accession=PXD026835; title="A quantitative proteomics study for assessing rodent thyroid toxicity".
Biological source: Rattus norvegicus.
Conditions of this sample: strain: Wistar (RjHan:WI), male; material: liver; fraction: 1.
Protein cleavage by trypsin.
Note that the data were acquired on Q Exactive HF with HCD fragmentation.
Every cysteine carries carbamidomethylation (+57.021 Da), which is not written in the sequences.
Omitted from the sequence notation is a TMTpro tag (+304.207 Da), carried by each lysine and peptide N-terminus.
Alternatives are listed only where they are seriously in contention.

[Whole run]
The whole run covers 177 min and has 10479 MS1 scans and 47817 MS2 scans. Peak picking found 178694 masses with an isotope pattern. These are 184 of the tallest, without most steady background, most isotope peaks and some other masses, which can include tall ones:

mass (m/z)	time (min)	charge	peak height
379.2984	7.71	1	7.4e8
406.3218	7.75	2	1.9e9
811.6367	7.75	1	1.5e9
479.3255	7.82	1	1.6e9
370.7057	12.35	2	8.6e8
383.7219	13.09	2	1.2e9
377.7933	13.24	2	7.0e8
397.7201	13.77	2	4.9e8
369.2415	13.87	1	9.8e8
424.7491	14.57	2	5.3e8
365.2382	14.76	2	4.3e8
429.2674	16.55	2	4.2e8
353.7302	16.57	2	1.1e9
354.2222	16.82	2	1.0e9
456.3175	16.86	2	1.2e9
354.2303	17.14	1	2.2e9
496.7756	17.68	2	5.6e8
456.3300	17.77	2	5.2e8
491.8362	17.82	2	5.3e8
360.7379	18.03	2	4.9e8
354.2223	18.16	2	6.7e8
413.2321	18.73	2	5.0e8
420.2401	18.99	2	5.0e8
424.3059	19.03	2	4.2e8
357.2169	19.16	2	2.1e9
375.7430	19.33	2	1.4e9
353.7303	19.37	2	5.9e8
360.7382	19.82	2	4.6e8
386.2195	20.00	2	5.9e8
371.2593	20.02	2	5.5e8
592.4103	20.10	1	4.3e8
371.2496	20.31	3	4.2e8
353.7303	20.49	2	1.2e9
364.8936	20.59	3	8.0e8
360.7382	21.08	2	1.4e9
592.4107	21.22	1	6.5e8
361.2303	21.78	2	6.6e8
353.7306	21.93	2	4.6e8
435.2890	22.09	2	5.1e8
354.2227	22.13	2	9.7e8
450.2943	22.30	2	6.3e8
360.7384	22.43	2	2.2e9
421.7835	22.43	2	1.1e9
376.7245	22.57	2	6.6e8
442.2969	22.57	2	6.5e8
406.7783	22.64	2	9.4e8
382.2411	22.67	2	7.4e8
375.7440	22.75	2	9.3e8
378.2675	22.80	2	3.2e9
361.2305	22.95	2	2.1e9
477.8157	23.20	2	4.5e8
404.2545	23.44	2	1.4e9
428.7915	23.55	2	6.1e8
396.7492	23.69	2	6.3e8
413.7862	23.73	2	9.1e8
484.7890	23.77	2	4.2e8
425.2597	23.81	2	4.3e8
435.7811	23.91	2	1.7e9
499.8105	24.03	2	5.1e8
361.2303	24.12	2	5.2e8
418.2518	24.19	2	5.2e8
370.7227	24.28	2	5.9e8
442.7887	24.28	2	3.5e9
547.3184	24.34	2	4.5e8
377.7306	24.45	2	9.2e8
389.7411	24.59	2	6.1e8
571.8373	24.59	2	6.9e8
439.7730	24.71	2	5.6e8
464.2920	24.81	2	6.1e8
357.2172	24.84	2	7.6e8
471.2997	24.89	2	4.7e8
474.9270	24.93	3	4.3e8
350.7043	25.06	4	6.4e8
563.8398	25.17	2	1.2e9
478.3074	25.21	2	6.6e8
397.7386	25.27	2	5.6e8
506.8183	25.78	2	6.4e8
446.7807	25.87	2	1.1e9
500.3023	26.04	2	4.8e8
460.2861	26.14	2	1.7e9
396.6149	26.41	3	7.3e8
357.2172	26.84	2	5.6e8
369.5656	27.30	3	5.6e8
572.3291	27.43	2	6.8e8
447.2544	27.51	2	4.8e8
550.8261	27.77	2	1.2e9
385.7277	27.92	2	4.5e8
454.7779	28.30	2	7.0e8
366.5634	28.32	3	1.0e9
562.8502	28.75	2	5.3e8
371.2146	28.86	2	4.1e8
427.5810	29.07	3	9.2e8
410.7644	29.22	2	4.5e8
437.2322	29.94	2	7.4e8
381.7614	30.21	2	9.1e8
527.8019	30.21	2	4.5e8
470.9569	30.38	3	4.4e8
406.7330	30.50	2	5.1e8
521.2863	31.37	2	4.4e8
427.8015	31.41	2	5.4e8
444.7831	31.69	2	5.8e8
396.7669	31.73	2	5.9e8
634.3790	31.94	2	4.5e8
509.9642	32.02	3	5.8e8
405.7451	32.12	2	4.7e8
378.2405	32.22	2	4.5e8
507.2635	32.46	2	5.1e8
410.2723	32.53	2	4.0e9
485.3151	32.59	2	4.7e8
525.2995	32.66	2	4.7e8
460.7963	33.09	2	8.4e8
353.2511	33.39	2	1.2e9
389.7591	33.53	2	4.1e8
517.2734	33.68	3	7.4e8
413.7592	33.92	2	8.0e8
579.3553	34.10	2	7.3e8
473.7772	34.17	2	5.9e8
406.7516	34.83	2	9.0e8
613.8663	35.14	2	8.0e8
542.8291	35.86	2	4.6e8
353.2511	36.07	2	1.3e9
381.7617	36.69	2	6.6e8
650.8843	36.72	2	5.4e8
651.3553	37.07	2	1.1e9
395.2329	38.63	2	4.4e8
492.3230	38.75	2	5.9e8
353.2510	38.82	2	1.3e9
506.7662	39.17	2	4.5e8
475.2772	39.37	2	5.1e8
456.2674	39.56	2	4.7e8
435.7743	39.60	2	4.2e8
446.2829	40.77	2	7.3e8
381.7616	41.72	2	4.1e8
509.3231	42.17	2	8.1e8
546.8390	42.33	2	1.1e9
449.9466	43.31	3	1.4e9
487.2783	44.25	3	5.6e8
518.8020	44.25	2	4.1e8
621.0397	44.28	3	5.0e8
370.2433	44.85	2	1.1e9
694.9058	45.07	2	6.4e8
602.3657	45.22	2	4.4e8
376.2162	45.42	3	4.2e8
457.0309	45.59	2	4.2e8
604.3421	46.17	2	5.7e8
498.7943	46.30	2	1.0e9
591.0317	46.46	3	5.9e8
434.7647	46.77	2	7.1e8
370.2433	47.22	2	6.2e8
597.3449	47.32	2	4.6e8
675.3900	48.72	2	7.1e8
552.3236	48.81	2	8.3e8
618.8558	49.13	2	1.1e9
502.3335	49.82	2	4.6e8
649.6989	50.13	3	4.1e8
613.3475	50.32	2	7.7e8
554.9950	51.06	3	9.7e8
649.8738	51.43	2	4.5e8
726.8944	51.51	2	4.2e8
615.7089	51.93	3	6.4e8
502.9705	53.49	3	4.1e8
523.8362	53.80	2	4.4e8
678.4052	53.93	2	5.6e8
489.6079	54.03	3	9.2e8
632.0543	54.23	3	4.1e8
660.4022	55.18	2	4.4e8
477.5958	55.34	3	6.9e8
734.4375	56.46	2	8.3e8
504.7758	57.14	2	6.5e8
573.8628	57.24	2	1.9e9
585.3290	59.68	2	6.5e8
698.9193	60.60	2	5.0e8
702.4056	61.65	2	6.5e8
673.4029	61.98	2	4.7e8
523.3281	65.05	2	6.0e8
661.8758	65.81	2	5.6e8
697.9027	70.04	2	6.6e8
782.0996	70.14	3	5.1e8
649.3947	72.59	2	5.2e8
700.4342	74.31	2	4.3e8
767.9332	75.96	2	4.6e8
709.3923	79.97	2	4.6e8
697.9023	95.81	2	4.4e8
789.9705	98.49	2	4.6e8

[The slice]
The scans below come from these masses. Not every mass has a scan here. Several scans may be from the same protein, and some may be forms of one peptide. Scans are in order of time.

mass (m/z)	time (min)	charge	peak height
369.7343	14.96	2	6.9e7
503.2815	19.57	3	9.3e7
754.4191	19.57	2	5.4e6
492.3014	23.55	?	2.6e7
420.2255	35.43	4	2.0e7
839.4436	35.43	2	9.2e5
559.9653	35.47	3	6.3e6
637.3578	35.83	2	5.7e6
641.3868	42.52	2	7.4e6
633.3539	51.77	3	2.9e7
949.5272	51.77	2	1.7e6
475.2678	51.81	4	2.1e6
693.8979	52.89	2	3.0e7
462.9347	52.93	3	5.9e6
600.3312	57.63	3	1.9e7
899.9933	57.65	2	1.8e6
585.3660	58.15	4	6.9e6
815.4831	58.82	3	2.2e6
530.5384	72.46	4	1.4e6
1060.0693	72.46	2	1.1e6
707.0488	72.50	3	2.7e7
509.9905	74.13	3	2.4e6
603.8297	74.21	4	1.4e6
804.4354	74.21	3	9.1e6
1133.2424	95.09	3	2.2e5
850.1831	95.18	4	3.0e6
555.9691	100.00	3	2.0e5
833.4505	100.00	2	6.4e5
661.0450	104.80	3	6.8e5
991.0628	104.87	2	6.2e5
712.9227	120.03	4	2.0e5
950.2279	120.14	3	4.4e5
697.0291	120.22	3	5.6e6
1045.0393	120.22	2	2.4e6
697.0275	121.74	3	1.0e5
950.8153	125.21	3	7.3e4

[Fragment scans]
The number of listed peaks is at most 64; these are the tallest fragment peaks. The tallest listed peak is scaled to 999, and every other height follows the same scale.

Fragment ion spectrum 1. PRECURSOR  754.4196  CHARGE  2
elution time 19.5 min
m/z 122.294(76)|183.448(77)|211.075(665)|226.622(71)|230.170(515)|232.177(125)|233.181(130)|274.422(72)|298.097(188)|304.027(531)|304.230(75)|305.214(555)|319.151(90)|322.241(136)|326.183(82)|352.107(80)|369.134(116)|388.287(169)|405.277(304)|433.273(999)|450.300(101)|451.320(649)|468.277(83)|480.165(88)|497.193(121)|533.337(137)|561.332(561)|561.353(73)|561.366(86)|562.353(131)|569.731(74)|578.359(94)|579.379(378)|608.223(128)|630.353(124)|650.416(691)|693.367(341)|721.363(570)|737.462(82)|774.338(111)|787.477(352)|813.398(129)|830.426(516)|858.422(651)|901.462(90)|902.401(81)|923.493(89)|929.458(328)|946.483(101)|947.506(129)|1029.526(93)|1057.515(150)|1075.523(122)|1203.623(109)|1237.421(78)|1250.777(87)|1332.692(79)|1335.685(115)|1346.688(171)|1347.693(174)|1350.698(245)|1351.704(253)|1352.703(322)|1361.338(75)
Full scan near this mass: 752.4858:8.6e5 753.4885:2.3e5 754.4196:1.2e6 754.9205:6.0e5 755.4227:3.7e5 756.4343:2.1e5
Identified fragments:
CH internal: 298.097
whole tag: 305.214
CHA internal: 369.134
a1+: 405.277
b1+: 433.273
y1+: 451.320
QCHA internal: 497.193
a2+: 533.337
b2+: 561.332
y2-H2O+: 561.366
y2-NH3+: 562.353
y2+: 579.379
y3+: 650.416
a3+: 693.367
b3+: 721.363
y4+: 787.477
a4+: 830.426
b4+: 858.422
a5+: 901.462
b5+: 929.458
y5+: 947.506
a6+: 1029.526
b6+: 1057.515
Peptide candidates:
1) QQCHAQK [0.99]
From: Carboxymethylenebutenolidase homolog (Cmbl, Q7TP52)

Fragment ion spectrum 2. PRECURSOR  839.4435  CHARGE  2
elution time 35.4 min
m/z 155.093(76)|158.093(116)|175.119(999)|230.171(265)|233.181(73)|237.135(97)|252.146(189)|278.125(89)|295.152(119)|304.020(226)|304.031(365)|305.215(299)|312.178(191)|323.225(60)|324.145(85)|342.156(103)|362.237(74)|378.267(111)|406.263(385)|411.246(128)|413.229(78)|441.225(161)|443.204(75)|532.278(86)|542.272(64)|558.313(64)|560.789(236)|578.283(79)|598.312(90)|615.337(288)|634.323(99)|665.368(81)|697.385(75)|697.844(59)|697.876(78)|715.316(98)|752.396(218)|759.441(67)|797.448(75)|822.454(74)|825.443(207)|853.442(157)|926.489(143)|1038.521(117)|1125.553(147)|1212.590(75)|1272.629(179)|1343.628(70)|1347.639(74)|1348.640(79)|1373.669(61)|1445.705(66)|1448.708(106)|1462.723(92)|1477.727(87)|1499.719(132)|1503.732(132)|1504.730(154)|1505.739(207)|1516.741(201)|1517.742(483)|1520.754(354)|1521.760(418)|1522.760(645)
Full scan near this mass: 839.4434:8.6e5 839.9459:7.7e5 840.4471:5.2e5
Identified fragments:
y1-NH3+: 158.093
y1+: 175.119
y2-NH3+: 295.152
whole tag: 305.215
y2+: 312.178
HGF internal: 342.156
a1+: 378.267
b1+: 406.263
y3+: 411.246
HGFV internal: 441.225
THGF internal: 443.204
b7++: 532.278
y4+: 558.313
b8++: 560.789
y5-NH3+: 598.312
y5+: 615.337
b9++: 634.323
b4+: 697.385
y6+: 752.396
a5+: 797.448
b5+: 825.443
y7+: 853.442
b6+: 926.489
y9+: 1038.521
y10+: 1125.553
y11+: 1272.629
Peptide candidates:
1) TFSGQTHGFVHR [0.99]
From: Carboxymethylenebutenolidase homolog (Cmbl, Q7TP52)

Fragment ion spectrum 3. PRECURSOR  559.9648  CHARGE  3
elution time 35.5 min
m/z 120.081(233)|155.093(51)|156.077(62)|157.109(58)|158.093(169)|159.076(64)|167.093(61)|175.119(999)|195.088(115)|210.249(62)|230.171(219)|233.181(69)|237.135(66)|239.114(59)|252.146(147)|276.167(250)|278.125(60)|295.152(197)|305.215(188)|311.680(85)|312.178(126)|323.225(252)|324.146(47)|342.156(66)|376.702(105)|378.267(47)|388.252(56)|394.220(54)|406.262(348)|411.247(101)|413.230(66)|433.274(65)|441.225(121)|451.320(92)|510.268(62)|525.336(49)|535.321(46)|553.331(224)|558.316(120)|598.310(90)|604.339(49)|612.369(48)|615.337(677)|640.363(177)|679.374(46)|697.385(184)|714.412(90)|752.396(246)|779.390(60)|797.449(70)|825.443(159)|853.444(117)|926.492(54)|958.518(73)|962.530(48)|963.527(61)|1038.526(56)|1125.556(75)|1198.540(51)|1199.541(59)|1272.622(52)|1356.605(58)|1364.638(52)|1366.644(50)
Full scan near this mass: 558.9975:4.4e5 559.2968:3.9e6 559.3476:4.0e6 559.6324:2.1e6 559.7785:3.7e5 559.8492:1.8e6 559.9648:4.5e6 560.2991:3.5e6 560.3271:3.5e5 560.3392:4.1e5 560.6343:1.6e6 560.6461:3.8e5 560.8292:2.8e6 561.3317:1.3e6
The same neutral mass as scan 2, in a different charge state and at about the same time. Recurring here: that scan's y3+, y4+, y5+, y6+, y7+, y9+, y10+ and y11+.
Identified fragments:
Imm-F: 120.081
y1-H2O+: 157.109
y1-NH3+: 158.093
HG-CO internal: 167.093
y1+: 175.119
HG internal: 195.088
VH internal: 237.135
TH internal: 239.114
y2-NH3+: 295.152
whole tag: 305.215
y2+: 312.178
HGF internal: 342.156
y6++: 376.702
a1+: 378.267
y3-NH3+: 394.220
b1+: 406.262
y3+: 411.247
HGFV internal: 441.225
a2+: 525.336
b2-H2O+: 535.321
b2+: 553.331
y4+: 558.316
y5-NH3+: 598.310
a3+: 612.369
y5+: 615.337
b3+: 640.363
b4-H2O+: 679.374
b4+: 697.385
y6+: 752.396
a5+: 797.449
b5+: 825.443
y7+: 853.444
b6+: 926.492
y9+: 1038.526
y10+: 1125.556
y11+: 1272.622
Peptide candidates:
1) TFSGQTHGFVHR [0.99]
From: Carboxymethylenebutenolidase homolog (Cmbl, Q7TP52)

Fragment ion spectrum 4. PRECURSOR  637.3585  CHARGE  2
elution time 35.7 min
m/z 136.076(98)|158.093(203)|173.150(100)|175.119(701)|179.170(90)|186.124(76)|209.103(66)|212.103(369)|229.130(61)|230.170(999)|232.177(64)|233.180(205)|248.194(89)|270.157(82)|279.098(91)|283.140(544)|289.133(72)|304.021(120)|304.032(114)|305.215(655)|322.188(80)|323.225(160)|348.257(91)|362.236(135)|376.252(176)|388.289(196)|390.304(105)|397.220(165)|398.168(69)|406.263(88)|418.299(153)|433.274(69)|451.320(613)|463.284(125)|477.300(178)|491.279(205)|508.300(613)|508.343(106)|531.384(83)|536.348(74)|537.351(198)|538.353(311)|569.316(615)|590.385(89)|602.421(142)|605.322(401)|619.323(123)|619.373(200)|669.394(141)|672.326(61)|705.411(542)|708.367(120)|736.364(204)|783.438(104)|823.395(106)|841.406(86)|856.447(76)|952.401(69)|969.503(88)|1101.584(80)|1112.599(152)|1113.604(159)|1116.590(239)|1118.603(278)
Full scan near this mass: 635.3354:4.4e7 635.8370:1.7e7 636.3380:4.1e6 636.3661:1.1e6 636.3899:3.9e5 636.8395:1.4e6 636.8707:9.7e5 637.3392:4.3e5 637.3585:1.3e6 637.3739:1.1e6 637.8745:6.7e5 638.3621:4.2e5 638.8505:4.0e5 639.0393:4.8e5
Identified fragments:
whole tag: 305.215
b1+: 362.236
y1+: 451.320
a2+: 463.284
b2+: 491.279
y2+: 508.343
y5+: 783.438
b6+: 823.395
Peptide candidates:
1) GEAGM(ox)GK [0.50]
From: F-actin monooxygenase (Mical3, A0A8I6A4K7), if the peptide is right

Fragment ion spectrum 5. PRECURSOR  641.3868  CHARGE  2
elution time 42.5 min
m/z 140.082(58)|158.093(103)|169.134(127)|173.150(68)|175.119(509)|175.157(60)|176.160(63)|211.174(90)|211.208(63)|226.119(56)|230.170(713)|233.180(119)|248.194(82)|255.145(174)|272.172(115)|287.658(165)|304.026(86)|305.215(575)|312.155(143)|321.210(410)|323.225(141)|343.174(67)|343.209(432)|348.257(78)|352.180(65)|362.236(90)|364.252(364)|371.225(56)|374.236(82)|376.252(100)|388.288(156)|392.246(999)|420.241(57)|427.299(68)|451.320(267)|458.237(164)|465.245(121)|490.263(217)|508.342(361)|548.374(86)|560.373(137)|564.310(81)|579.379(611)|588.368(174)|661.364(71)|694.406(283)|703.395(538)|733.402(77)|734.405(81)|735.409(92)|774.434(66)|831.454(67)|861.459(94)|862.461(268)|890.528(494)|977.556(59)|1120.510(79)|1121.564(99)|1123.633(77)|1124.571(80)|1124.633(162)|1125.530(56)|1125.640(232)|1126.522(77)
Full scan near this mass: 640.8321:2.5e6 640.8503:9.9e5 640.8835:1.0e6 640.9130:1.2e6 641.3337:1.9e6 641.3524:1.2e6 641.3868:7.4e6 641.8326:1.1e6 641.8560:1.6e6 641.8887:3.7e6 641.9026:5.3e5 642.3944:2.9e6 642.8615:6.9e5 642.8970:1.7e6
Identified fragments:
whole tag: 305.215
PVD internal: 312.155
a1+: 364.252
b1+: 392.246
y1+: 451.320
y2+: 508.342
a3+: 560.373
y3+: 579.379
b3+: 588.368
y4+: 694.406
b4+: 703.395
b5+: 774.434
b6+: 831.454
y6+: 890.528
Peptide candidates:
1) SPVDAGK [0.95]
From: Carboxymethylenebutenolidase homolog (Cmbl, Q7TP52)

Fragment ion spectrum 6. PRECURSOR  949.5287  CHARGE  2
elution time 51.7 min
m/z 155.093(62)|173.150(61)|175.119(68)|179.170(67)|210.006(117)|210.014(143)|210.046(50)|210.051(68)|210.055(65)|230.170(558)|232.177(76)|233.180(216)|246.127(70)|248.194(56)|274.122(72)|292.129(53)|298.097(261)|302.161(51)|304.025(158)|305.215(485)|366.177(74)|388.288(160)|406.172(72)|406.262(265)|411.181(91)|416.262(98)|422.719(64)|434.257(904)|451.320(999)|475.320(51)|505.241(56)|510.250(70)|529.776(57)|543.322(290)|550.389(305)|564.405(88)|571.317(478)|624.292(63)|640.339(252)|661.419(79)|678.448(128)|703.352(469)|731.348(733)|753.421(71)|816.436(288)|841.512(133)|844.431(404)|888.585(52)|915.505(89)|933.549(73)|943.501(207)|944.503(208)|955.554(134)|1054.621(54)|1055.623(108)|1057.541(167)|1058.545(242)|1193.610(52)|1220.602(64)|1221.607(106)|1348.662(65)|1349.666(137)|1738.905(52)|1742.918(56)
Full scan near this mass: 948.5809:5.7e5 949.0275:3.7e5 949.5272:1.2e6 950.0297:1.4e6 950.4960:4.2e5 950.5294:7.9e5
Identified fragments:
CI-CO internal: 246.127
CI internal: 274.122
YQ internal: 292.129
HC internal: 298.097
whole tag: 305.215
NYQ internal: 406.172
a1+: 406.262
HCI internal: 411.181
b1+: 434.257
y1+: 451.320
VNYQ internal: 505.241
HCIV internal: 510.250
a2+: 543.322
y2+: 550.389
b2+: 571.317
y3-NH3+: 661.419
y3+: 678.448
a3+: 703.352
b3+: 731.348
a4+: 816.436
y4+: 841.512
b4+: 844.431
a5+: 915.505
b5+: 943.501
b5+ isotope: 944.503
y5+: 955.554
y6+: 1054.621
b6+: 1057.541
b7+: 1220.602
b8+: 1348.662
Peptide candidates:
1) EHCIVNYQVK [0.99]
From: Carboxymethylenebutenolidase homolog (Cmbl, Q7TP52)

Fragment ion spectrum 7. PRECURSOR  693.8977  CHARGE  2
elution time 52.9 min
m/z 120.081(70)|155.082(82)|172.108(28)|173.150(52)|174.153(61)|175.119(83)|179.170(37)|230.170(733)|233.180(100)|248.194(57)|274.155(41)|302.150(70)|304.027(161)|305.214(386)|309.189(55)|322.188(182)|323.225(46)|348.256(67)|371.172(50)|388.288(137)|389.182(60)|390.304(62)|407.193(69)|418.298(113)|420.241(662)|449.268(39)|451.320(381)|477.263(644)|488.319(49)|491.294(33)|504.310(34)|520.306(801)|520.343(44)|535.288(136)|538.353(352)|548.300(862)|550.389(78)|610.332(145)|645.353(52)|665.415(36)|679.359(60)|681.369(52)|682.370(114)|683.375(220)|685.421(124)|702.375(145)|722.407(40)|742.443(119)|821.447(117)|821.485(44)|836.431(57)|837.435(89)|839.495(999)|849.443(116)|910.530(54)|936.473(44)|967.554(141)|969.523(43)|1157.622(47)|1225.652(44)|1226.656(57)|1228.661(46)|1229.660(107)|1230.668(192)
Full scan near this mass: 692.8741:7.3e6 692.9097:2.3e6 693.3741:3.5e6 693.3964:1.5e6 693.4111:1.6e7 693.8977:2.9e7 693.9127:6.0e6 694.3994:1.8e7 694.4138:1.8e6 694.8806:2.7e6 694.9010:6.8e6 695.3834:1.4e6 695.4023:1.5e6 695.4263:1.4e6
Identified fragments:
Imm-F: 120.081
PG internal: 155.082
PGF internal: 302.150
whole tag: 305.214
PGFS internal: 389.182
b1+: 420.241
a2+: 449.268
y1+: 451.320
b2+: 477.263
a3+: 520.306
y2-H2O+: 520.343
y2+: 538.353
b3+: 548.300
b4+: 645.353
y3+: 685.421
b5+: 702.375
y4+: 742.443
a6+: 821.447
y5-H2O+: 821.485
y5+: 839.495
b6+: 849.443
y6+: 910.530
b7+: 936.473
y7+: 967.554
Peptide candidates:
1) DGAPGFSK [0.99]
From: Glycine N-methyltransferase (Gnmt, P13255)

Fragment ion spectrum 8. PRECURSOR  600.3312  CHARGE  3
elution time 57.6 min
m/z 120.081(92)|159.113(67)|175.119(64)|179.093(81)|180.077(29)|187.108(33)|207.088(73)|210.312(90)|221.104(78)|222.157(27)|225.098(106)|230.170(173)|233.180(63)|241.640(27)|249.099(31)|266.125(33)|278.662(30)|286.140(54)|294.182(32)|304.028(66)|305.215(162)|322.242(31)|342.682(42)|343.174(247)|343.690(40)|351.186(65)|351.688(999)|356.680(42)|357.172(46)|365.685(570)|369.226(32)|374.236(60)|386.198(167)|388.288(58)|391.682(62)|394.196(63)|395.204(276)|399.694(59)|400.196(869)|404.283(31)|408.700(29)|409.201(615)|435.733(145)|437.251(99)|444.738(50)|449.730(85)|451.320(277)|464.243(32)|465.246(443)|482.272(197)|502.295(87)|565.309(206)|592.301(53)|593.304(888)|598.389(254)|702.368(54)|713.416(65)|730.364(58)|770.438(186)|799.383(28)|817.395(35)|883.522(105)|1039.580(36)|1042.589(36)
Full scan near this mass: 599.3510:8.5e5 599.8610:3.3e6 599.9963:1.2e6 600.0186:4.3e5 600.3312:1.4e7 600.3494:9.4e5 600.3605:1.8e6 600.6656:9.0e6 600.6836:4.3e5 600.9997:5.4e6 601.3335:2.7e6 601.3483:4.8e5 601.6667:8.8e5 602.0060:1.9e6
Identified fragments:
Imm-F: 120.081
SV-CO internal: 159.113
SV internal: 187.108
HS-H2O internal: 207.088
HS internal: 225.098
QH internal: 266.125
LGD internal: 286.140
whole tag: 305.215
b3-H2O++: 356.680
b3-NH3++: 357.172
b3++: 365.685
b4-H2O++: 400.196
b4++: 409.201
a1+: 437.251
b5-H2O++: 449.730
y1+: 451.320
b1+: 465.246
a2+: 565.309
b8-H2O++: 592.301
b2+: 593.304
y2+: 598.389
a3+: 702.368
y3+: 713.416
b3+: 730.364
y4+: 770.438
b4-H2O+: 799.383
b4+: 817.395
y5+: 883.522
Peptide candidates:
1) CQHSVLGDFK [0.99]
From: Glycine N-methyltransferase (Gnmt, P13255)

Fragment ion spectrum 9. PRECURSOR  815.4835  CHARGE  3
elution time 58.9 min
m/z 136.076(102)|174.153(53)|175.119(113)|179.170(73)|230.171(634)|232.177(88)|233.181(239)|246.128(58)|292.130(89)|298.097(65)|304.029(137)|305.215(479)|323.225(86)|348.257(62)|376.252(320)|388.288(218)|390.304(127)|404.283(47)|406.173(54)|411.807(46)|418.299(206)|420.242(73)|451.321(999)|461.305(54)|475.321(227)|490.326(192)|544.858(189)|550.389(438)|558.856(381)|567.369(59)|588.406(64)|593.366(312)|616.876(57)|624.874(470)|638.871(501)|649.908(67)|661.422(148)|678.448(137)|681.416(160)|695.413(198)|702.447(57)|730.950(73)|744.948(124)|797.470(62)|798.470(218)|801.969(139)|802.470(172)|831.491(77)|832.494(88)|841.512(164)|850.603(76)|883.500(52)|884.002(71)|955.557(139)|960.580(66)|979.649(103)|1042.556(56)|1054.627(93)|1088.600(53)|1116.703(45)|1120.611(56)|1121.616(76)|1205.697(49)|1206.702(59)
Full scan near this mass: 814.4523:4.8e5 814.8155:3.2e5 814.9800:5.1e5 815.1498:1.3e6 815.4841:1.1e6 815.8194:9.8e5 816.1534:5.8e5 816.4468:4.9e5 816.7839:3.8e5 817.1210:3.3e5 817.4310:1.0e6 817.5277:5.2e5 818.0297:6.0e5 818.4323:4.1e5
Identified fragments:
Imm-Y: 136.076
YQ internal: 292.130
HC internal: 298.097
whole tag: 305.215
a1+: 390.304
NYQ internal: 406.173
b1+: 418.299
y1+: 451.321
b3++: 490.326
y2+: 550.389
b4++: 558.856
b5++: 638.871
y3-NH3+: 661.422
y3+: 678.448
b6++: 695.413
b7++: 744.948
b8++: 801.969
b8++ isotope: 802.470
y4+: 841.512
b2+: 850.603
b9++: 883.500
b9++ isotope: 884.002
y5+: 955.557
b3+: 979.649
y6+: 1054.627
b4+: 1116.703
Peptide candidates:
1) LKEHCIVNYQVK via the M+1 peak [0.99]
From: Carboxymethylenebutenolidase homolog (Cmbl, Q7TP52)

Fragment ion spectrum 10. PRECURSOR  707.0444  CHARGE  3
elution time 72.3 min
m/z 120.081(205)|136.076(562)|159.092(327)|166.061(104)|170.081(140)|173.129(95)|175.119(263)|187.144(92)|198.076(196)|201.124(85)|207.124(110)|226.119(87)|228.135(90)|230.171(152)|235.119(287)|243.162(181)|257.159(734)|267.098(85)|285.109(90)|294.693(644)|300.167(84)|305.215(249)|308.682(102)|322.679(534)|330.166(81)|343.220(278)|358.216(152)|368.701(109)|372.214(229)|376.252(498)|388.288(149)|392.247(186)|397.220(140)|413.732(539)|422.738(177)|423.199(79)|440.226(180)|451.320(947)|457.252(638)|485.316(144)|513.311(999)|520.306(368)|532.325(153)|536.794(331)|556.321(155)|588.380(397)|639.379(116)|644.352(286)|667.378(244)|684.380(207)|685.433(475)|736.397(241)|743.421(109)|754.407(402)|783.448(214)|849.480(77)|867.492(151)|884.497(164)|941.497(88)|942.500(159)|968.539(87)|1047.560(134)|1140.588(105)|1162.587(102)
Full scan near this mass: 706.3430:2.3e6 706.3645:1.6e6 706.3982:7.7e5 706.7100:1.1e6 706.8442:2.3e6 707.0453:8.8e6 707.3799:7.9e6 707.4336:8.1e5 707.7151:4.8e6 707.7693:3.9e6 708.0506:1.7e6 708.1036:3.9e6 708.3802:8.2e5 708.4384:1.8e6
Identified fragments:
Imm-Y: 136.076
VT-CO internal: 173.129
y1+: 175.119
VT internal: 201.124
PGA internal: 226.119
VQ internal: 228.135
b2++: 257.159
whole tag: 305.215
b3++: 322.679
TLD internal: 330.166
b4++: 372.214
b1+: 376.252
b5-H2O++: 413.732
b5++: 422.738
y5-NH3+: 440.226
y5+: 457.252
a2+: 485.316
b2+: 513.311
b7++: 536.794
y6+: 556.321
b3+: 644.352
y7+: 684.380
b4+: 743.421
y8+: 783.448
y9+: 884.497
y10+: 1047.560
y11+: 1162.587
Peptide candidates:
1) AHMVTLDYTVQVPGAGR [0.90]
From: Glycine N-methyltransferase (Gnmt, P13255)

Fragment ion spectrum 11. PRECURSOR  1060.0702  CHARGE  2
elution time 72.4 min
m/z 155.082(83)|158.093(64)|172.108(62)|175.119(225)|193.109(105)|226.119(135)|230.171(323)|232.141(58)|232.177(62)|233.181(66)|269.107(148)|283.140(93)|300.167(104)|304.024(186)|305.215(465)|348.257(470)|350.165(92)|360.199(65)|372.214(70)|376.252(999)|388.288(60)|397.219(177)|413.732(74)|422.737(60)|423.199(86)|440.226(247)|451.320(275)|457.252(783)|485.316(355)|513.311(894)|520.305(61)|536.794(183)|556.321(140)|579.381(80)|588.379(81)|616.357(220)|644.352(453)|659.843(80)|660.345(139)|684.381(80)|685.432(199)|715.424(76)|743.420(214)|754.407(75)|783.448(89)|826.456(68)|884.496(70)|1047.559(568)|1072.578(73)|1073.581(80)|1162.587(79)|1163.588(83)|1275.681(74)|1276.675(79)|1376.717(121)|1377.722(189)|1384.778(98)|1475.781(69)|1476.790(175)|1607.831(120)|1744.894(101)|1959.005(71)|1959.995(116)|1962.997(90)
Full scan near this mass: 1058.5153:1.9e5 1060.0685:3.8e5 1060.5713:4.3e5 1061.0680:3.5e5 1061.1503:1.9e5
Same neutral mass as scan 10, at another charge and at about the same time. The peaks in common include scan 10's y1+, y5+, y6+, y7+, y8+, y9+, y10+ and y11+.
Identified fragments:
PG internal: 155.082
y1-NH3+: 158.093
y1+: 175.119
PGA internal: 226.119
y2+: 232.141
HM internal: 269.107
PGAG internal: 283.140
whole tag: 305.215
a1+: 348.257
y4+: 360.199
b1+: 376.252
y5-NH3+: 440.226
y5+: 457.252
a2+: 485.316
b2+: 513.311
y6+: 556.321
a3+: 616.357
b3+: 644.352
b9-H2O++: 659.843
y7+: 684.381
a4+: 715.424
b4+: 743.420
y8+: 783.448
b5-H2O+: 826.456
y9+: 884.496
y10+: 1047.559
b7+: 1072.578
b7+ isotope: 1073.581
y11+: 1162.587
y11+ isotope: 1163.588
y12+: 1275.681
y12+ isotope: 1276.675
y13+: 1376.717
y13+ isotope: 1377.722
y14+: 1475.781
Peptide candidates:
1) AHMVTLDYTVQVPGAGR [0.99]
From: Glycine N-methyltransferase (Gnmt, P13255)

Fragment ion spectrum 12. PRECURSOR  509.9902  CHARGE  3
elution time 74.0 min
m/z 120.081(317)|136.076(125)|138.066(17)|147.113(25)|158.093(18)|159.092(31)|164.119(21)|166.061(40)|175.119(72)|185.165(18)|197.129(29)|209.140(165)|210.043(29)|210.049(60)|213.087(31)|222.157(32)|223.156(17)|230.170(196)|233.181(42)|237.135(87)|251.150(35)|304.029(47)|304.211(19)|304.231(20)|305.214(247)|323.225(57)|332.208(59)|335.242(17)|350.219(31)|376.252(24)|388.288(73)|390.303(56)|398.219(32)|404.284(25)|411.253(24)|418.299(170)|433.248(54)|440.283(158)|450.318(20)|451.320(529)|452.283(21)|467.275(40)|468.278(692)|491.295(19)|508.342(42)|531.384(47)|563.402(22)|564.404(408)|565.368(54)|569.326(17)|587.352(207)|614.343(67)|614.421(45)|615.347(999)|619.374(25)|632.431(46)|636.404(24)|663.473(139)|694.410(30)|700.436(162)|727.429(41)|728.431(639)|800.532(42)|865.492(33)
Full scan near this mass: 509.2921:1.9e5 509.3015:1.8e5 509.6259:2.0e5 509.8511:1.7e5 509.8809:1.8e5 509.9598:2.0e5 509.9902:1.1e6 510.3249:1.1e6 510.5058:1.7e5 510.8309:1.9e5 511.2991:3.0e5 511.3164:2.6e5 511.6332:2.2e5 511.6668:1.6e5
Identified fragments:
Imm-F: 120.081
Imm-Y: 136.076
HV-CO internal: 209.140
IH-CO internal: 223.156
HV internal: 237.135
IH internal: 251.150
whole tag: 305.214
IHV internal: 350.219
FIH internal: 398.219
b4++: 433.248
a1+: 440.283
y1+: 451.320
b1+: 468.278
y2+: 564.404
a2+: 587.352
b2+: 615.347
y3+: 663.473
a3+: 700.436
b3+: 728.431
y4+: 800.532
b4+: 865.492
Peptide candidates:
1) YFIHVLK [0.99]
From: Glycine N-methyltransferase (Gnmt, P13255)

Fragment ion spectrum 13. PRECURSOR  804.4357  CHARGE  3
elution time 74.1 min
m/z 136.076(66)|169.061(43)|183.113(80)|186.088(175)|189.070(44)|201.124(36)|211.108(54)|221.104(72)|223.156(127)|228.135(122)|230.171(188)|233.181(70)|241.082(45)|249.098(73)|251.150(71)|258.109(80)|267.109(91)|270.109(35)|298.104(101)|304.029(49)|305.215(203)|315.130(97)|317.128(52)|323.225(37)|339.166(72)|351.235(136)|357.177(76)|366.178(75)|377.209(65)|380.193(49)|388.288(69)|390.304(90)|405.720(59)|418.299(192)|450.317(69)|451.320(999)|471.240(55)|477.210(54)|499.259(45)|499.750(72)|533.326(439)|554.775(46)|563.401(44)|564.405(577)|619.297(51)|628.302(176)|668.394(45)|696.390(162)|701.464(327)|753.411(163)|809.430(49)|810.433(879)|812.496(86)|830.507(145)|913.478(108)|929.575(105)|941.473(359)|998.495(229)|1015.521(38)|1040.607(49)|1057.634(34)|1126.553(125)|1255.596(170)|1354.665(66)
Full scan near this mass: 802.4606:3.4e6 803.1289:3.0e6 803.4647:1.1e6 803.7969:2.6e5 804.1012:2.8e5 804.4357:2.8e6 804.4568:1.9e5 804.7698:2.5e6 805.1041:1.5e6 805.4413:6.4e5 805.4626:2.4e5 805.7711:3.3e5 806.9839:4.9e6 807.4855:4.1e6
Identified fragments:
Imm-Y: 136.076
GQ internal: 186.088
GM internal: 189.070
HI-CO internal: 223.156
VQ internal: 228.135
EH-H2O internal: 249.098
HI internal: 251.150
QE internal: 258.109
EH internal: 267.109
whole tag: 305.215
GQE internal: 315.130
MGQ internal: 317.128
QEV-H2O internal: 339.166
y3++: 351.235
QEV internal: 357.177
VEH internal: 366.178
EHI internal: 380.193
a1+: 390.304
b1+: 418.299
y1+: 451.320
b2+: 533.326
y2+: 564.405
a3+: 668.394
b3+: 696.390
y3+: 701.464
b4+: 753.411
b5+: 810.433
y4-H2O+: 812.496
y4+: 830.507
a6+: 913.478
y5+: 929.575
b6+: 941.473
b7+: 998.495
y6-NH3+: 1040.607
y6+: 1057.634
b8+: 1126.553
b9+: 1255.596
b10+: 1354.665
Peptide candidates:
1) LDYGGMGQEVQVEHIK [0.99]
From: Carboxymethylenebutenolidase homolog (Cmbl, Q7TP52)

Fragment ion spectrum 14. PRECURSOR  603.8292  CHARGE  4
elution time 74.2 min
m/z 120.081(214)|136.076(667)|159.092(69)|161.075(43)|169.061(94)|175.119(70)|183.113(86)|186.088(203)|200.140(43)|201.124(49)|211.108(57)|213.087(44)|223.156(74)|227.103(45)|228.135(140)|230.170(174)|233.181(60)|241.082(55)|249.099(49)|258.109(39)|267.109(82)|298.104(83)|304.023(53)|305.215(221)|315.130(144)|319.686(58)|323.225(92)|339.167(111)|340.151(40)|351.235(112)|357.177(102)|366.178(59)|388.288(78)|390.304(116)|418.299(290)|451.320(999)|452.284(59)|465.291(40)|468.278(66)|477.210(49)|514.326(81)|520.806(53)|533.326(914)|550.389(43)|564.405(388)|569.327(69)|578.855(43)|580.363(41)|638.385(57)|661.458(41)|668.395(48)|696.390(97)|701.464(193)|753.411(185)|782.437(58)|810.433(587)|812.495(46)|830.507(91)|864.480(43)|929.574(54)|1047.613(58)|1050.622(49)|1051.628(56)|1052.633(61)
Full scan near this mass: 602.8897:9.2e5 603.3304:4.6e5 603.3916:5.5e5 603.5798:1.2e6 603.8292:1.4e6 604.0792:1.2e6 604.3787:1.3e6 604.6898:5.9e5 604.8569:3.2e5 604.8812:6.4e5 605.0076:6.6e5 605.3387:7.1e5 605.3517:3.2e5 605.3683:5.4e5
Identified fragments:
Imm-Y: 136.076
GQ internal: 186.088
VQ-CO internal: 200.140
VQ internal: 228.135
EH-H2O internal: 249.099
QE internal: 258.109
EH internal: 267.109
whole tag: 305.215
GQE internal: 315.130
QEV-H2O internal: 339.167
y3++: 351.235
QEV internal: 357.177
VEH internal: 366.178
a1+: 390.304
b1+: 418.299
y1+: 451.320
y5++: 465.291
y6-NH3++: 520.806
b2+: 533.326
y2+: 564.405
y7++: 578.855
a3+: 668.395
b3+: 696.390
y3+: 701.464
b4+: 753.411
a5+: 782.437
b5+: 810.433
y4-H2O+: 812.495
y4+: 830.507
y5+: 929.574
Peptide candidates:
1) LDYGGMGQEVQVEHIK via the M+1 peak [0.99]
From: Carboxymethylenebutenolidase homolog (Cmbl, Q7TP52)

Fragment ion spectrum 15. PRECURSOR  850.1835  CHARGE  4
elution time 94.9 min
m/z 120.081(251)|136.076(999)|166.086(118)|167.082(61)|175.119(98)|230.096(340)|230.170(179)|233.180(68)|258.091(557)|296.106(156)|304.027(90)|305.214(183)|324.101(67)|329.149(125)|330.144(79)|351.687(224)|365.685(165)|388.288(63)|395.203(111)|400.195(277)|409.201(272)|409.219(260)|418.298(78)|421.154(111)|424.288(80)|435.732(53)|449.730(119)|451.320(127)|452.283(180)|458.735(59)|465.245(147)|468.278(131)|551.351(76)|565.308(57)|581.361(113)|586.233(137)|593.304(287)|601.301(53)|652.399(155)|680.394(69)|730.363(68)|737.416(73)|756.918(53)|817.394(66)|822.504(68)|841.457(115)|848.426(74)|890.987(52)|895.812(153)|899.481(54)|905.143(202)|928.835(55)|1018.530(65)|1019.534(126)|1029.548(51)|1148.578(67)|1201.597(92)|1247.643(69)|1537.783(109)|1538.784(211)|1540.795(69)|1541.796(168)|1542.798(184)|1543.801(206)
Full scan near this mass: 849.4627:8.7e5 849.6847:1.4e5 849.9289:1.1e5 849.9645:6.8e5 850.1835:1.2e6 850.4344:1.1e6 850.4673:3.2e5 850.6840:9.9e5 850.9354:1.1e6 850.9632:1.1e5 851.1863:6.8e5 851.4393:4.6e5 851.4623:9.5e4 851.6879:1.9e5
Against scan 8, this peptide measures about 1598.73 Da heavier. The peaks in common include scan 8's b1+, b2+, b3+, b3++, b4+ and b4++.
Identified fragments:
Imm-F: 120.081
Imm-Y: 136.076
y1+: 166.086
whole tag: 305.214
y2+: 329.149
b3++: 365.685
b4-H2O++: 400.195
b4++: 409.201
PCY internal: 421.154
b5-H2O++: 449.730
b5++: 458.735
b1+: 465.245
a2+: 565.308
y4+: 586.233
b2+: 593.304
b8++: 601.301
b3+: 730.363
b4+: 817.394
b10++: 890.987
b18+++: 905.143
b6+: 1029.548
b8+: 1201.597
Peptide candidates:
1) CQHSVLGDFKPYRPGQAYVPCYF [0.99]
From: Glycine N-methyltransferase (Gnmt, P13255)

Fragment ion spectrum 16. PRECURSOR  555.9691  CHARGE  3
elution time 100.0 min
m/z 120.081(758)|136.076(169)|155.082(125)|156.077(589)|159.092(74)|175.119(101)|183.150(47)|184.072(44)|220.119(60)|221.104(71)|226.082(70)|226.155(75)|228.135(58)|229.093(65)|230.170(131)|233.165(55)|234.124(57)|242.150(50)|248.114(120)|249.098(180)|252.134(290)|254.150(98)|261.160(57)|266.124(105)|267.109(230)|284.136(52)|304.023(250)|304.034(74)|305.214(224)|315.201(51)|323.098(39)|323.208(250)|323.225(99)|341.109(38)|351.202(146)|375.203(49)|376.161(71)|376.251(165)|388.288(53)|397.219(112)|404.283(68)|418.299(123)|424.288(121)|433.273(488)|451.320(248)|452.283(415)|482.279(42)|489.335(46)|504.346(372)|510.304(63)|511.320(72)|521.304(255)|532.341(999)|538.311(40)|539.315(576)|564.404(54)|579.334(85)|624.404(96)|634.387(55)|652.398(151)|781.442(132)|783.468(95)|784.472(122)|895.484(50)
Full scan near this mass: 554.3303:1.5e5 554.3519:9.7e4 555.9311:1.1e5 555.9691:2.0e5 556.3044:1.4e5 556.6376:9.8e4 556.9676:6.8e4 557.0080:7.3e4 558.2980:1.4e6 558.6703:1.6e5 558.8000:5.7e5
Identified fragments:
Imm-F: 120.081
y1+: 156.077
y2-H2O+: 266.124
y2-NH3+: 267.109
y2+: 284.136
whole tag: 305.214
NFL internal: 375.203
NNF internal: 376.161
y3+: 397.219
a1+: 424.288
b1+: 452.283
y4+: 510.304
a2+: 511.320
b2-H2O+: 521.304
b2+: 539.315
a3+: 624.404
b3-H2O+: 634.387
b3+: 652.398
b4+: 781.442
b5+: 895.484
Peptide candidates:
1) FSLENNFLLQH [0.99]
From: Signal transducer and activator of transcription 1 (Stat1, A0A0G2JX93)

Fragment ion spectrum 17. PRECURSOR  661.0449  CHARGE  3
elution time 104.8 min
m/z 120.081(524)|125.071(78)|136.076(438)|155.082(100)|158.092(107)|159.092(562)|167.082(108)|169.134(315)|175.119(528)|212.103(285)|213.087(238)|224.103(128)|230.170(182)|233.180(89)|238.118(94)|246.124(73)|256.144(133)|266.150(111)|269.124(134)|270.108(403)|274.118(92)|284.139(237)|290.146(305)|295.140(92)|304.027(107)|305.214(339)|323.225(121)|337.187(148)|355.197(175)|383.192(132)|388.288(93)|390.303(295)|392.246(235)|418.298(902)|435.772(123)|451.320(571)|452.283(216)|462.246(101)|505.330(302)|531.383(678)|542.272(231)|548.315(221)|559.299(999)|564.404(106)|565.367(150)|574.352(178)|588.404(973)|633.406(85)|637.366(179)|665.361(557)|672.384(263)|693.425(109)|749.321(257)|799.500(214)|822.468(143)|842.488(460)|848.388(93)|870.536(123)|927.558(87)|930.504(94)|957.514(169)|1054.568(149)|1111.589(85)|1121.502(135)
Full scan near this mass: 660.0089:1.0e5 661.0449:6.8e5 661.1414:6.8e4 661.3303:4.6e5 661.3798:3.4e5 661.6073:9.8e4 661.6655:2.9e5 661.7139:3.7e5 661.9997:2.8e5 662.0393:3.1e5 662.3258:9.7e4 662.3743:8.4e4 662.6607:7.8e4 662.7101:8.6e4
Identified fragments:
GP internal: 155.082
y1-NH3+: 158.092
Imm-W: 159.092
y1+: 175.119
PN internal: 212.103
PD internal: 213.087
PW-CO internal: 256.144
GPN internal: 269.124
GPD internal: 270.108
PW internal: 284.139
whole tag: 305.214
PDGL internal: 383.192
a1+: 390.303
b1+: 418.298
y3+: 462.246
b2+: 531.383
y4-NH3+: 542.272
y4+: 559.299
b3+: 588.404
y5+: 672.384
b5+: 799.500
y7+: 842.488
b6+: 870.536
b7+: 927.558
y8+: 957.514
y9+: 1054.568
y10+: 1111.589
Peptide candidates:
1) LLGPNAGPDGLIPWTR [0.99]
From: Signal transducer and activator of transcription 1 (Stat1, A0A0G2JX93)
Probable second peptide in the scan: SLCPVSWVSAWDDR (3+), giving y2+ 290.146, b2+ 505.330, b3+ 665.361, y6+ 749.321, y7+ 848.388, y9+ 1121.502

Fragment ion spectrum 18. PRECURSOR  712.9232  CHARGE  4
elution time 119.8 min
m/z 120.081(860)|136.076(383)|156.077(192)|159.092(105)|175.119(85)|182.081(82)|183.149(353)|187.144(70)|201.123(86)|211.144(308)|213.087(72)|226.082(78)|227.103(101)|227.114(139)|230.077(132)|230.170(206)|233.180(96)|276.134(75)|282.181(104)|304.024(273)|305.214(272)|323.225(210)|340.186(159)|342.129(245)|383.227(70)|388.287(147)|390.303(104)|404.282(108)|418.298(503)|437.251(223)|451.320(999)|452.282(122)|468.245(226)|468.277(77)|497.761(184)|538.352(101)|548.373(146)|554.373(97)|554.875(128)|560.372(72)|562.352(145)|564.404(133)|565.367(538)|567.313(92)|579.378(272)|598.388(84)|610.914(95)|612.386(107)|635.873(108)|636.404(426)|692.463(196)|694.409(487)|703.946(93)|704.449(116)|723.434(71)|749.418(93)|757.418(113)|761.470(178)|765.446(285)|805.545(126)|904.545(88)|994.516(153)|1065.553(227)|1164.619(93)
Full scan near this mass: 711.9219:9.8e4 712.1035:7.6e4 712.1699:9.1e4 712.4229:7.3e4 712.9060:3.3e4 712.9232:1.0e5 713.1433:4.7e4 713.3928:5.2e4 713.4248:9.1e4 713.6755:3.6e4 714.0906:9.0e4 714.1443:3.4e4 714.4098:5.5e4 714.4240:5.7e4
Identified fragments:
Imm-F: 120.081
IP-CO internal: 183.149
SI internal: 201.123
IP internal: 211.144
ND internal: 230.077
whole tag: 305.214
PLE internal: 340.186
a1+: 390.303
b1+: 418.298
y1+: 451.320
PLEQ internal: 468.245
y2-NH3+: 562.352
b2+: 565.367
PLEQV internal: 567.313
y2+: 579.378
b3+: 636.404
y3+: 692.463
b4+: 765.446
y4+: 805.545
b6+: 994.516
b7+: 1065.553
b8+: 1164.619
Peptide candidates:
1) IFAENDAVIPLEQVSILIQK [0.99]
From: Carboxymethylenebutenolidase homolog (Cmbl, Q7TP52)

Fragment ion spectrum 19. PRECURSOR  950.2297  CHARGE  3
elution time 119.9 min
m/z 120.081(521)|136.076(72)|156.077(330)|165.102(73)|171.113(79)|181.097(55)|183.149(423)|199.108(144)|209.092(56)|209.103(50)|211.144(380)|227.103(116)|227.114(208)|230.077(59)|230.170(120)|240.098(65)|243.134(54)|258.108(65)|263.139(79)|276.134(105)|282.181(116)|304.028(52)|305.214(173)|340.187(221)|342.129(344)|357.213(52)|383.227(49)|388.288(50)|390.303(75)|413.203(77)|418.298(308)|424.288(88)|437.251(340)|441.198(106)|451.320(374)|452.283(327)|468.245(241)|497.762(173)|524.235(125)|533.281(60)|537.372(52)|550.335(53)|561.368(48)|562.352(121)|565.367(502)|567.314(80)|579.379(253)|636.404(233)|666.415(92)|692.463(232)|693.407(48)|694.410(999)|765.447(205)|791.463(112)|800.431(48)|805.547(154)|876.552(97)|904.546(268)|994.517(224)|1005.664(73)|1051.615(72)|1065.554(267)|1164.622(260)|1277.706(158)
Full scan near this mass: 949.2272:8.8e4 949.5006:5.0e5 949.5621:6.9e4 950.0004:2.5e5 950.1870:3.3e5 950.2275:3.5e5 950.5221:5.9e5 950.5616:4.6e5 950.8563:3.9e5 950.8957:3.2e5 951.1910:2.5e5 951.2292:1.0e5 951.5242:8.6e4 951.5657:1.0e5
The same neutral mass as scan 18, in a different charge state and at about the same time. Recurring here: scan 18's b4+, b6+, b7+, b8+, y1+, y2+, y3+ and y4+.
Identified fragments:
Imm-F: 120.081
whole tag: 305.214
PLE internal: 340.187
a1+: 390.303
b1+: 418.298
y1+: 451.320
PLEQ internal: 468.245
a2+: 537.372
y2-H2O+: 561.368
y2-NH3+: 562.352
b2+: 565.367
PLEQV internal: 567.314
y2+: 579.379
b3+: 636.404
y3+: 692.463
b4+: 765.447
y4+: 805.547
b6+: 994.517
y6+: 1005.664
b7+: 1065.554
b8+: 1164.622
b9+: 1277.706
Peptide candidates:
1) IFAENDAVIPLEQVSILIQK [0.99]
From: Carboxymethylenebutenolidase homolog (Cmbl, Q7TP52)

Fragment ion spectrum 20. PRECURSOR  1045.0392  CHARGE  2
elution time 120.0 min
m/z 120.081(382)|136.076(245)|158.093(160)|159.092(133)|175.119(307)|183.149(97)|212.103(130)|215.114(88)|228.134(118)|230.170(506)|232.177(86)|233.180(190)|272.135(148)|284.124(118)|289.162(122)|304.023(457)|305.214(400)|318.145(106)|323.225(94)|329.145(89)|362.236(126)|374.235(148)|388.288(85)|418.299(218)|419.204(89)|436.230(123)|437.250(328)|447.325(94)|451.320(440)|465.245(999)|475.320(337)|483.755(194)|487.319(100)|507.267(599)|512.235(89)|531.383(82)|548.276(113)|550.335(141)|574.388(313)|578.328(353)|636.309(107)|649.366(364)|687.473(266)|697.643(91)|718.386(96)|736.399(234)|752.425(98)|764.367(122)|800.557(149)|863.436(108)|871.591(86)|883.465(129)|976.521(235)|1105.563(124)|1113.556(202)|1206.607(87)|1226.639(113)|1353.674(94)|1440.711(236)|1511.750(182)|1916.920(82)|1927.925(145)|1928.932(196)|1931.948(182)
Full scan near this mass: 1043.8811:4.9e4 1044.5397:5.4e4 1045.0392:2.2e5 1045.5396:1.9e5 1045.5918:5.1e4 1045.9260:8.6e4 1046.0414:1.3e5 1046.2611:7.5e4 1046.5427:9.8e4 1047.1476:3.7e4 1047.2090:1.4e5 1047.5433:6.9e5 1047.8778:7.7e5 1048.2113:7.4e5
Identified fragments:
Imm-F: 120.081
y1-NH3+: 158.093
y1+: 175.119
y2-NH3+: 215.114
VQ internal: 228.134
y3-NH3+: 272.135
y3+: 289.162
whole tag: 305.214
QEA internal: 329.145
y4-NH3+: 419.204
y4+: 436.230
a1+: 437.250
b1+: 465.245
y5+: 507.267
a2+: 550.335
b2+: 578.328
y6+: 636.309
b3+: 649.366
b4-H2O+: 718.386
b4+: 736.399
y7+: 764.367
y8+: 863.436
b5+: 883.465
y9+: 976.521
y10+: 1105.563
b7+: 1113.556
y11+: 1206.607
b8+: 1226.639
y12+: 1353.674
y13+: 1440.711
y14+: 1511.750
Peptide candidates:
1) CLASFTELVQEAFGGR [0.99]
From: Glycine N-methyltransferase (Gnmt, P13255)

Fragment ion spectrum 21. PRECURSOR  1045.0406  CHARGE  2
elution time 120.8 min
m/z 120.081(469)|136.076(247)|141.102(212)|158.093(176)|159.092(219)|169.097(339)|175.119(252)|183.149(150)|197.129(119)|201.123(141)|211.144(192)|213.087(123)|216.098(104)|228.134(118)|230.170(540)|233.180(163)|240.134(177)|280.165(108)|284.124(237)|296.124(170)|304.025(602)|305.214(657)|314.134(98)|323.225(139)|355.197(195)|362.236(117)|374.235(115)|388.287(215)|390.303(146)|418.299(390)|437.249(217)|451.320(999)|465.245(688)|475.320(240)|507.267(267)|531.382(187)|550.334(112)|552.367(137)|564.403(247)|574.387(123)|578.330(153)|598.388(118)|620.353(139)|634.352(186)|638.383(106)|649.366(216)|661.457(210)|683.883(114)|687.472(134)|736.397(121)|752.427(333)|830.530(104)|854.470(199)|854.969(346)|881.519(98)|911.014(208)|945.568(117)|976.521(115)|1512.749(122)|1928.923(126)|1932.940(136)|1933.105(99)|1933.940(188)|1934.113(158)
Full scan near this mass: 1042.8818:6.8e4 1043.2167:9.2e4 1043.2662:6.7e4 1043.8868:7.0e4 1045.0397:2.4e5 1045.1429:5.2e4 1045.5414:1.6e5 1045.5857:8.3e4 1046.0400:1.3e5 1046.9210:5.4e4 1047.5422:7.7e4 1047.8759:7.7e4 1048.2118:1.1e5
The same precursor as scan 20. Shared peaks include scan 20's b1+, b2+, b3+, b4+, y1+, y5+ and y9+.
Identified fragments:
Imm-F: 120.081
y1-NH3+: 158.093
y1+: 175.119
whole tag: 305.214
a1+: 437.249
b1+: 465.245
y5+: 507.267
a2+: 550.334
b2+: 578.330
b3+: 649.366
b4+: 736.397
y9+: 976.521
Peptide candidates:
1) CLASFTELVQEAFGGR [0.85]
From: Glycine N-methyltransferase (Gnmt, P13255)

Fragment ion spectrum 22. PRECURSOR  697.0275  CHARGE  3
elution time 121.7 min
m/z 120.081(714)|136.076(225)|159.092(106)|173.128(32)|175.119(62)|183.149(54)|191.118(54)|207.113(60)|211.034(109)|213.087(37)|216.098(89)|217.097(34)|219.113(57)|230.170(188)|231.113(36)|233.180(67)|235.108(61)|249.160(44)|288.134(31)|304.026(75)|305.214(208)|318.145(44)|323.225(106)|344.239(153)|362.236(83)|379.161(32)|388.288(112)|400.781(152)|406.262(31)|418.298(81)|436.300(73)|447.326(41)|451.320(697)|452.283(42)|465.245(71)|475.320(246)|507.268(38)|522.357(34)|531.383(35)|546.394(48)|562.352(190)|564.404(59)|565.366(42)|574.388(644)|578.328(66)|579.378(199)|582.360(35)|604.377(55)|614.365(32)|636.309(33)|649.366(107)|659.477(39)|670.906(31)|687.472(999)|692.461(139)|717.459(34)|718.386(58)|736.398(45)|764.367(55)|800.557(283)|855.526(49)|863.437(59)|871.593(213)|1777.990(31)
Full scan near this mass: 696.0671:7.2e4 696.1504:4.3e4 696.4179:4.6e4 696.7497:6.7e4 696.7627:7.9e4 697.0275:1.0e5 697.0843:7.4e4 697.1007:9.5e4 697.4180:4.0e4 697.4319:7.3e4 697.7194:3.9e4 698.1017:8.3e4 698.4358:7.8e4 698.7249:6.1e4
The same neutral mass as scan 20, at another charge, but 2 min later. Recurring here: scan 20's b2+, b3+, b4+, y1+, y5+, y6+, y7+ and y8+.
Identified fragments:
Imm-F: 120.081
y1+: 175.119
whole tag: 305.214
b1+: 465.245
y5+: 507.268
b2+: 578.328
y6+: 636.309
b3+: 649.366
b4-H2O+: 718.386
b4+: 736.398
y7+: 764.367
y8+: 863.437
Peptide candidates:
1) CLASFTELVQEAFGGR [0.95]
From: Glycine N-methyltransferase (Gnmt, P13255)

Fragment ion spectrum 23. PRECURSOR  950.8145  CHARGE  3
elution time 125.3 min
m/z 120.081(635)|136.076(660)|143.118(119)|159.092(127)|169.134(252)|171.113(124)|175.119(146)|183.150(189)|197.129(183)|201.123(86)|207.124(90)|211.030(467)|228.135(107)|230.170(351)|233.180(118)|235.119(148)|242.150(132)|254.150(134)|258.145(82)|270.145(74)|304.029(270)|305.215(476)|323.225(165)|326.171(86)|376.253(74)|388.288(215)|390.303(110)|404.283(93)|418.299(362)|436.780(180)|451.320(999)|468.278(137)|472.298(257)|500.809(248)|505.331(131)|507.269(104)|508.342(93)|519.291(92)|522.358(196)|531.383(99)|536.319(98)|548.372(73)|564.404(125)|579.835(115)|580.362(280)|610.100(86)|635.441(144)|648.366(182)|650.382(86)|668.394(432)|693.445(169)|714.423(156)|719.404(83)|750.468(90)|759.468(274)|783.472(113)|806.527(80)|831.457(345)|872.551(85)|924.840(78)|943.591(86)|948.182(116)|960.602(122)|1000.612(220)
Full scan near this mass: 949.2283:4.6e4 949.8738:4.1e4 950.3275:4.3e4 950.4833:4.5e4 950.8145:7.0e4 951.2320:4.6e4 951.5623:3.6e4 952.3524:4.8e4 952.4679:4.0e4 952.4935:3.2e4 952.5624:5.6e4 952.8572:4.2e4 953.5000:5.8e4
Identified fragments:
Imm-F: 120.081
Imm-Y: 136.076
y1+: 175.119
whole tag: 305.215
a1+: 390.303
b1+: 418.299
b2+: 505.331
y5+: 507.269
b3-H2O+: 650.382
b3+: 668.394
b4+: 831.457
Peptide candidates:
1) LSYYPHCLASFTELVQEAFGGR via the M+1 peak [0.60]
From: Glycine N-methyltransferase (Gnmt, P13255), if the peptide is right

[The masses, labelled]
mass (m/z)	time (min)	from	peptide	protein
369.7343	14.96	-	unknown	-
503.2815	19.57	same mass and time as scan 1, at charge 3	QQCHAQK	Cmbl
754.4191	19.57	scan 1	QQCHAQK	Cmbl
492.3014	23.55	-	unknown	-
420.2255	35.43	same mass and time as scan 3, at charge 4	TFSGQTHGFVHR	Cmbl
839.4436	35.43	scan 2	TFSGQTHGFVHR	Cmbl
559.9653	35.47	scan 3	TFSGQTHGFVHR	Cmbl
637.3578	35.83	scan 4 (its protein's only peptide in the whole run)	GEAGM(ox)GK (only a guess)	Mical3, if the peptide is right (rests on one peptide)
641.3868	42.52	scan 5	SPVDAGK	Cmbl
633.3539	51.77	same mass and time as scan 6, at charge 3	EHCIVNYQVK	Cmbl
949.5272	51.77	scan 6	EHCIVNYQVK	Cmbl
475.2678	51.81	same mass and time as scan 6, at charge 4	EHCIVNYQVK	Cmbl
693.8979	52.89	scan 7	DGAPGFSK	Gnmt
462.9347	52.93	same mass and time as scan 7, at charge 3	DGAPGFSK	Gnmt
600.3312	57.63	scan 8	CQHSVLGDFK	Gnmt
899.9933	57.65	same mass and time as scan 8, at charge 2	CQHSVLGDFK	Gnmt
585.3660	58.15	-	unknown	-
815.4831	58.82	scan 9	LKEHCIVNYQVK via the M+1 peak	Cmbl
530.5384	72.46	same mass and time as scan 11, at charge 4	AHMVTLDYTVQVPGAGR	Gnmt
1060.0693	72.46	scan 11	AHMVTLDYTVQVPGAGR	Gnmt
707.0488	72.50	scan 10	AHMVTLDYTVQVPGAGR	Gnmt
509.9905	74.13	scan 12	YFIHVLK	Gnmt
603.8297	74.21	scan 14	LDYGGMGQEVQVEHIK via the M+1 peak	Cmbl
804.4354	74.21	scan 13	LDYGGMGQEVQVEHIK	Cmbl
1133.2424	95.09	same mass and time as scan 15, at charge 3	CQHSVLGDFKPYRPGQAYVPCYF	Gnmt
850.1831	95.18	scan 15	CQHSVLGDFKPYRPGQAYVPCYF	Gnmt
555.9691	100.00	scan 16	FSLENNFLLQH	Stat1
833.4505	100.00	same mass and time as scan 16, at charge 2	FSLENNFLLQH	Stat1
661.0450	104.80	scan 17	LLGPNAGPDGLIPWTR	Stat1
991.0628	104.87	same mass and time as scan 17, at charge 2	LLGPNAGPDGLIPWTR	Stat1
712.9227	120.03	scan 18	IFAENDAVIPLEQVSILIQK	Cmbl
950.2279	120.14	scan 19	IFAENDAVIPLEQVSILIQK	Cmbl
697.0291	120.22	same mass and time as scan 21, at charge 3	CLASFTELVQEAFGGR	Gnmt
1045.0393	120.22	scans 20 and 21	CLASFTELVQEAFGGR	Gnmt
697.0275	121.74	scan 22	CLASFTELVQEAFGGR	Gnmt
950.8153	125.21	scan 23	LSYYPHCLASFTELVQEAFGGR via the M+1 peak (uncertain)	Gnmt, if the peptide is right

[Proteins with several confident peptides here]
- Scans 1, 2, 3, 5, 6, 9, 13, 14, 18 and 19: 7 peptides of Carboxymethylenebutenolidase homolog (Cmbl, Q7TP52). These scans cover residues 16-31, 37-43, 119-125 and 174-217 of its 245 residues.
- Scans 7, 8, 10, 11, 12, 15, 20, 21 and 22: 6 peptides of Glycine N-methyltransferase (Gnmt, P13255). These scans cover residues 214-238 and 247-290 of its 293 residues. Scan 23 may belong here too.
- Scans 16 and 17: 2 peptides of Signal transducer and activator of transcription 1 (Stat1, A0A0G2JX93). These scans cover residues 515-525 and 924-939 of its 1205 residues.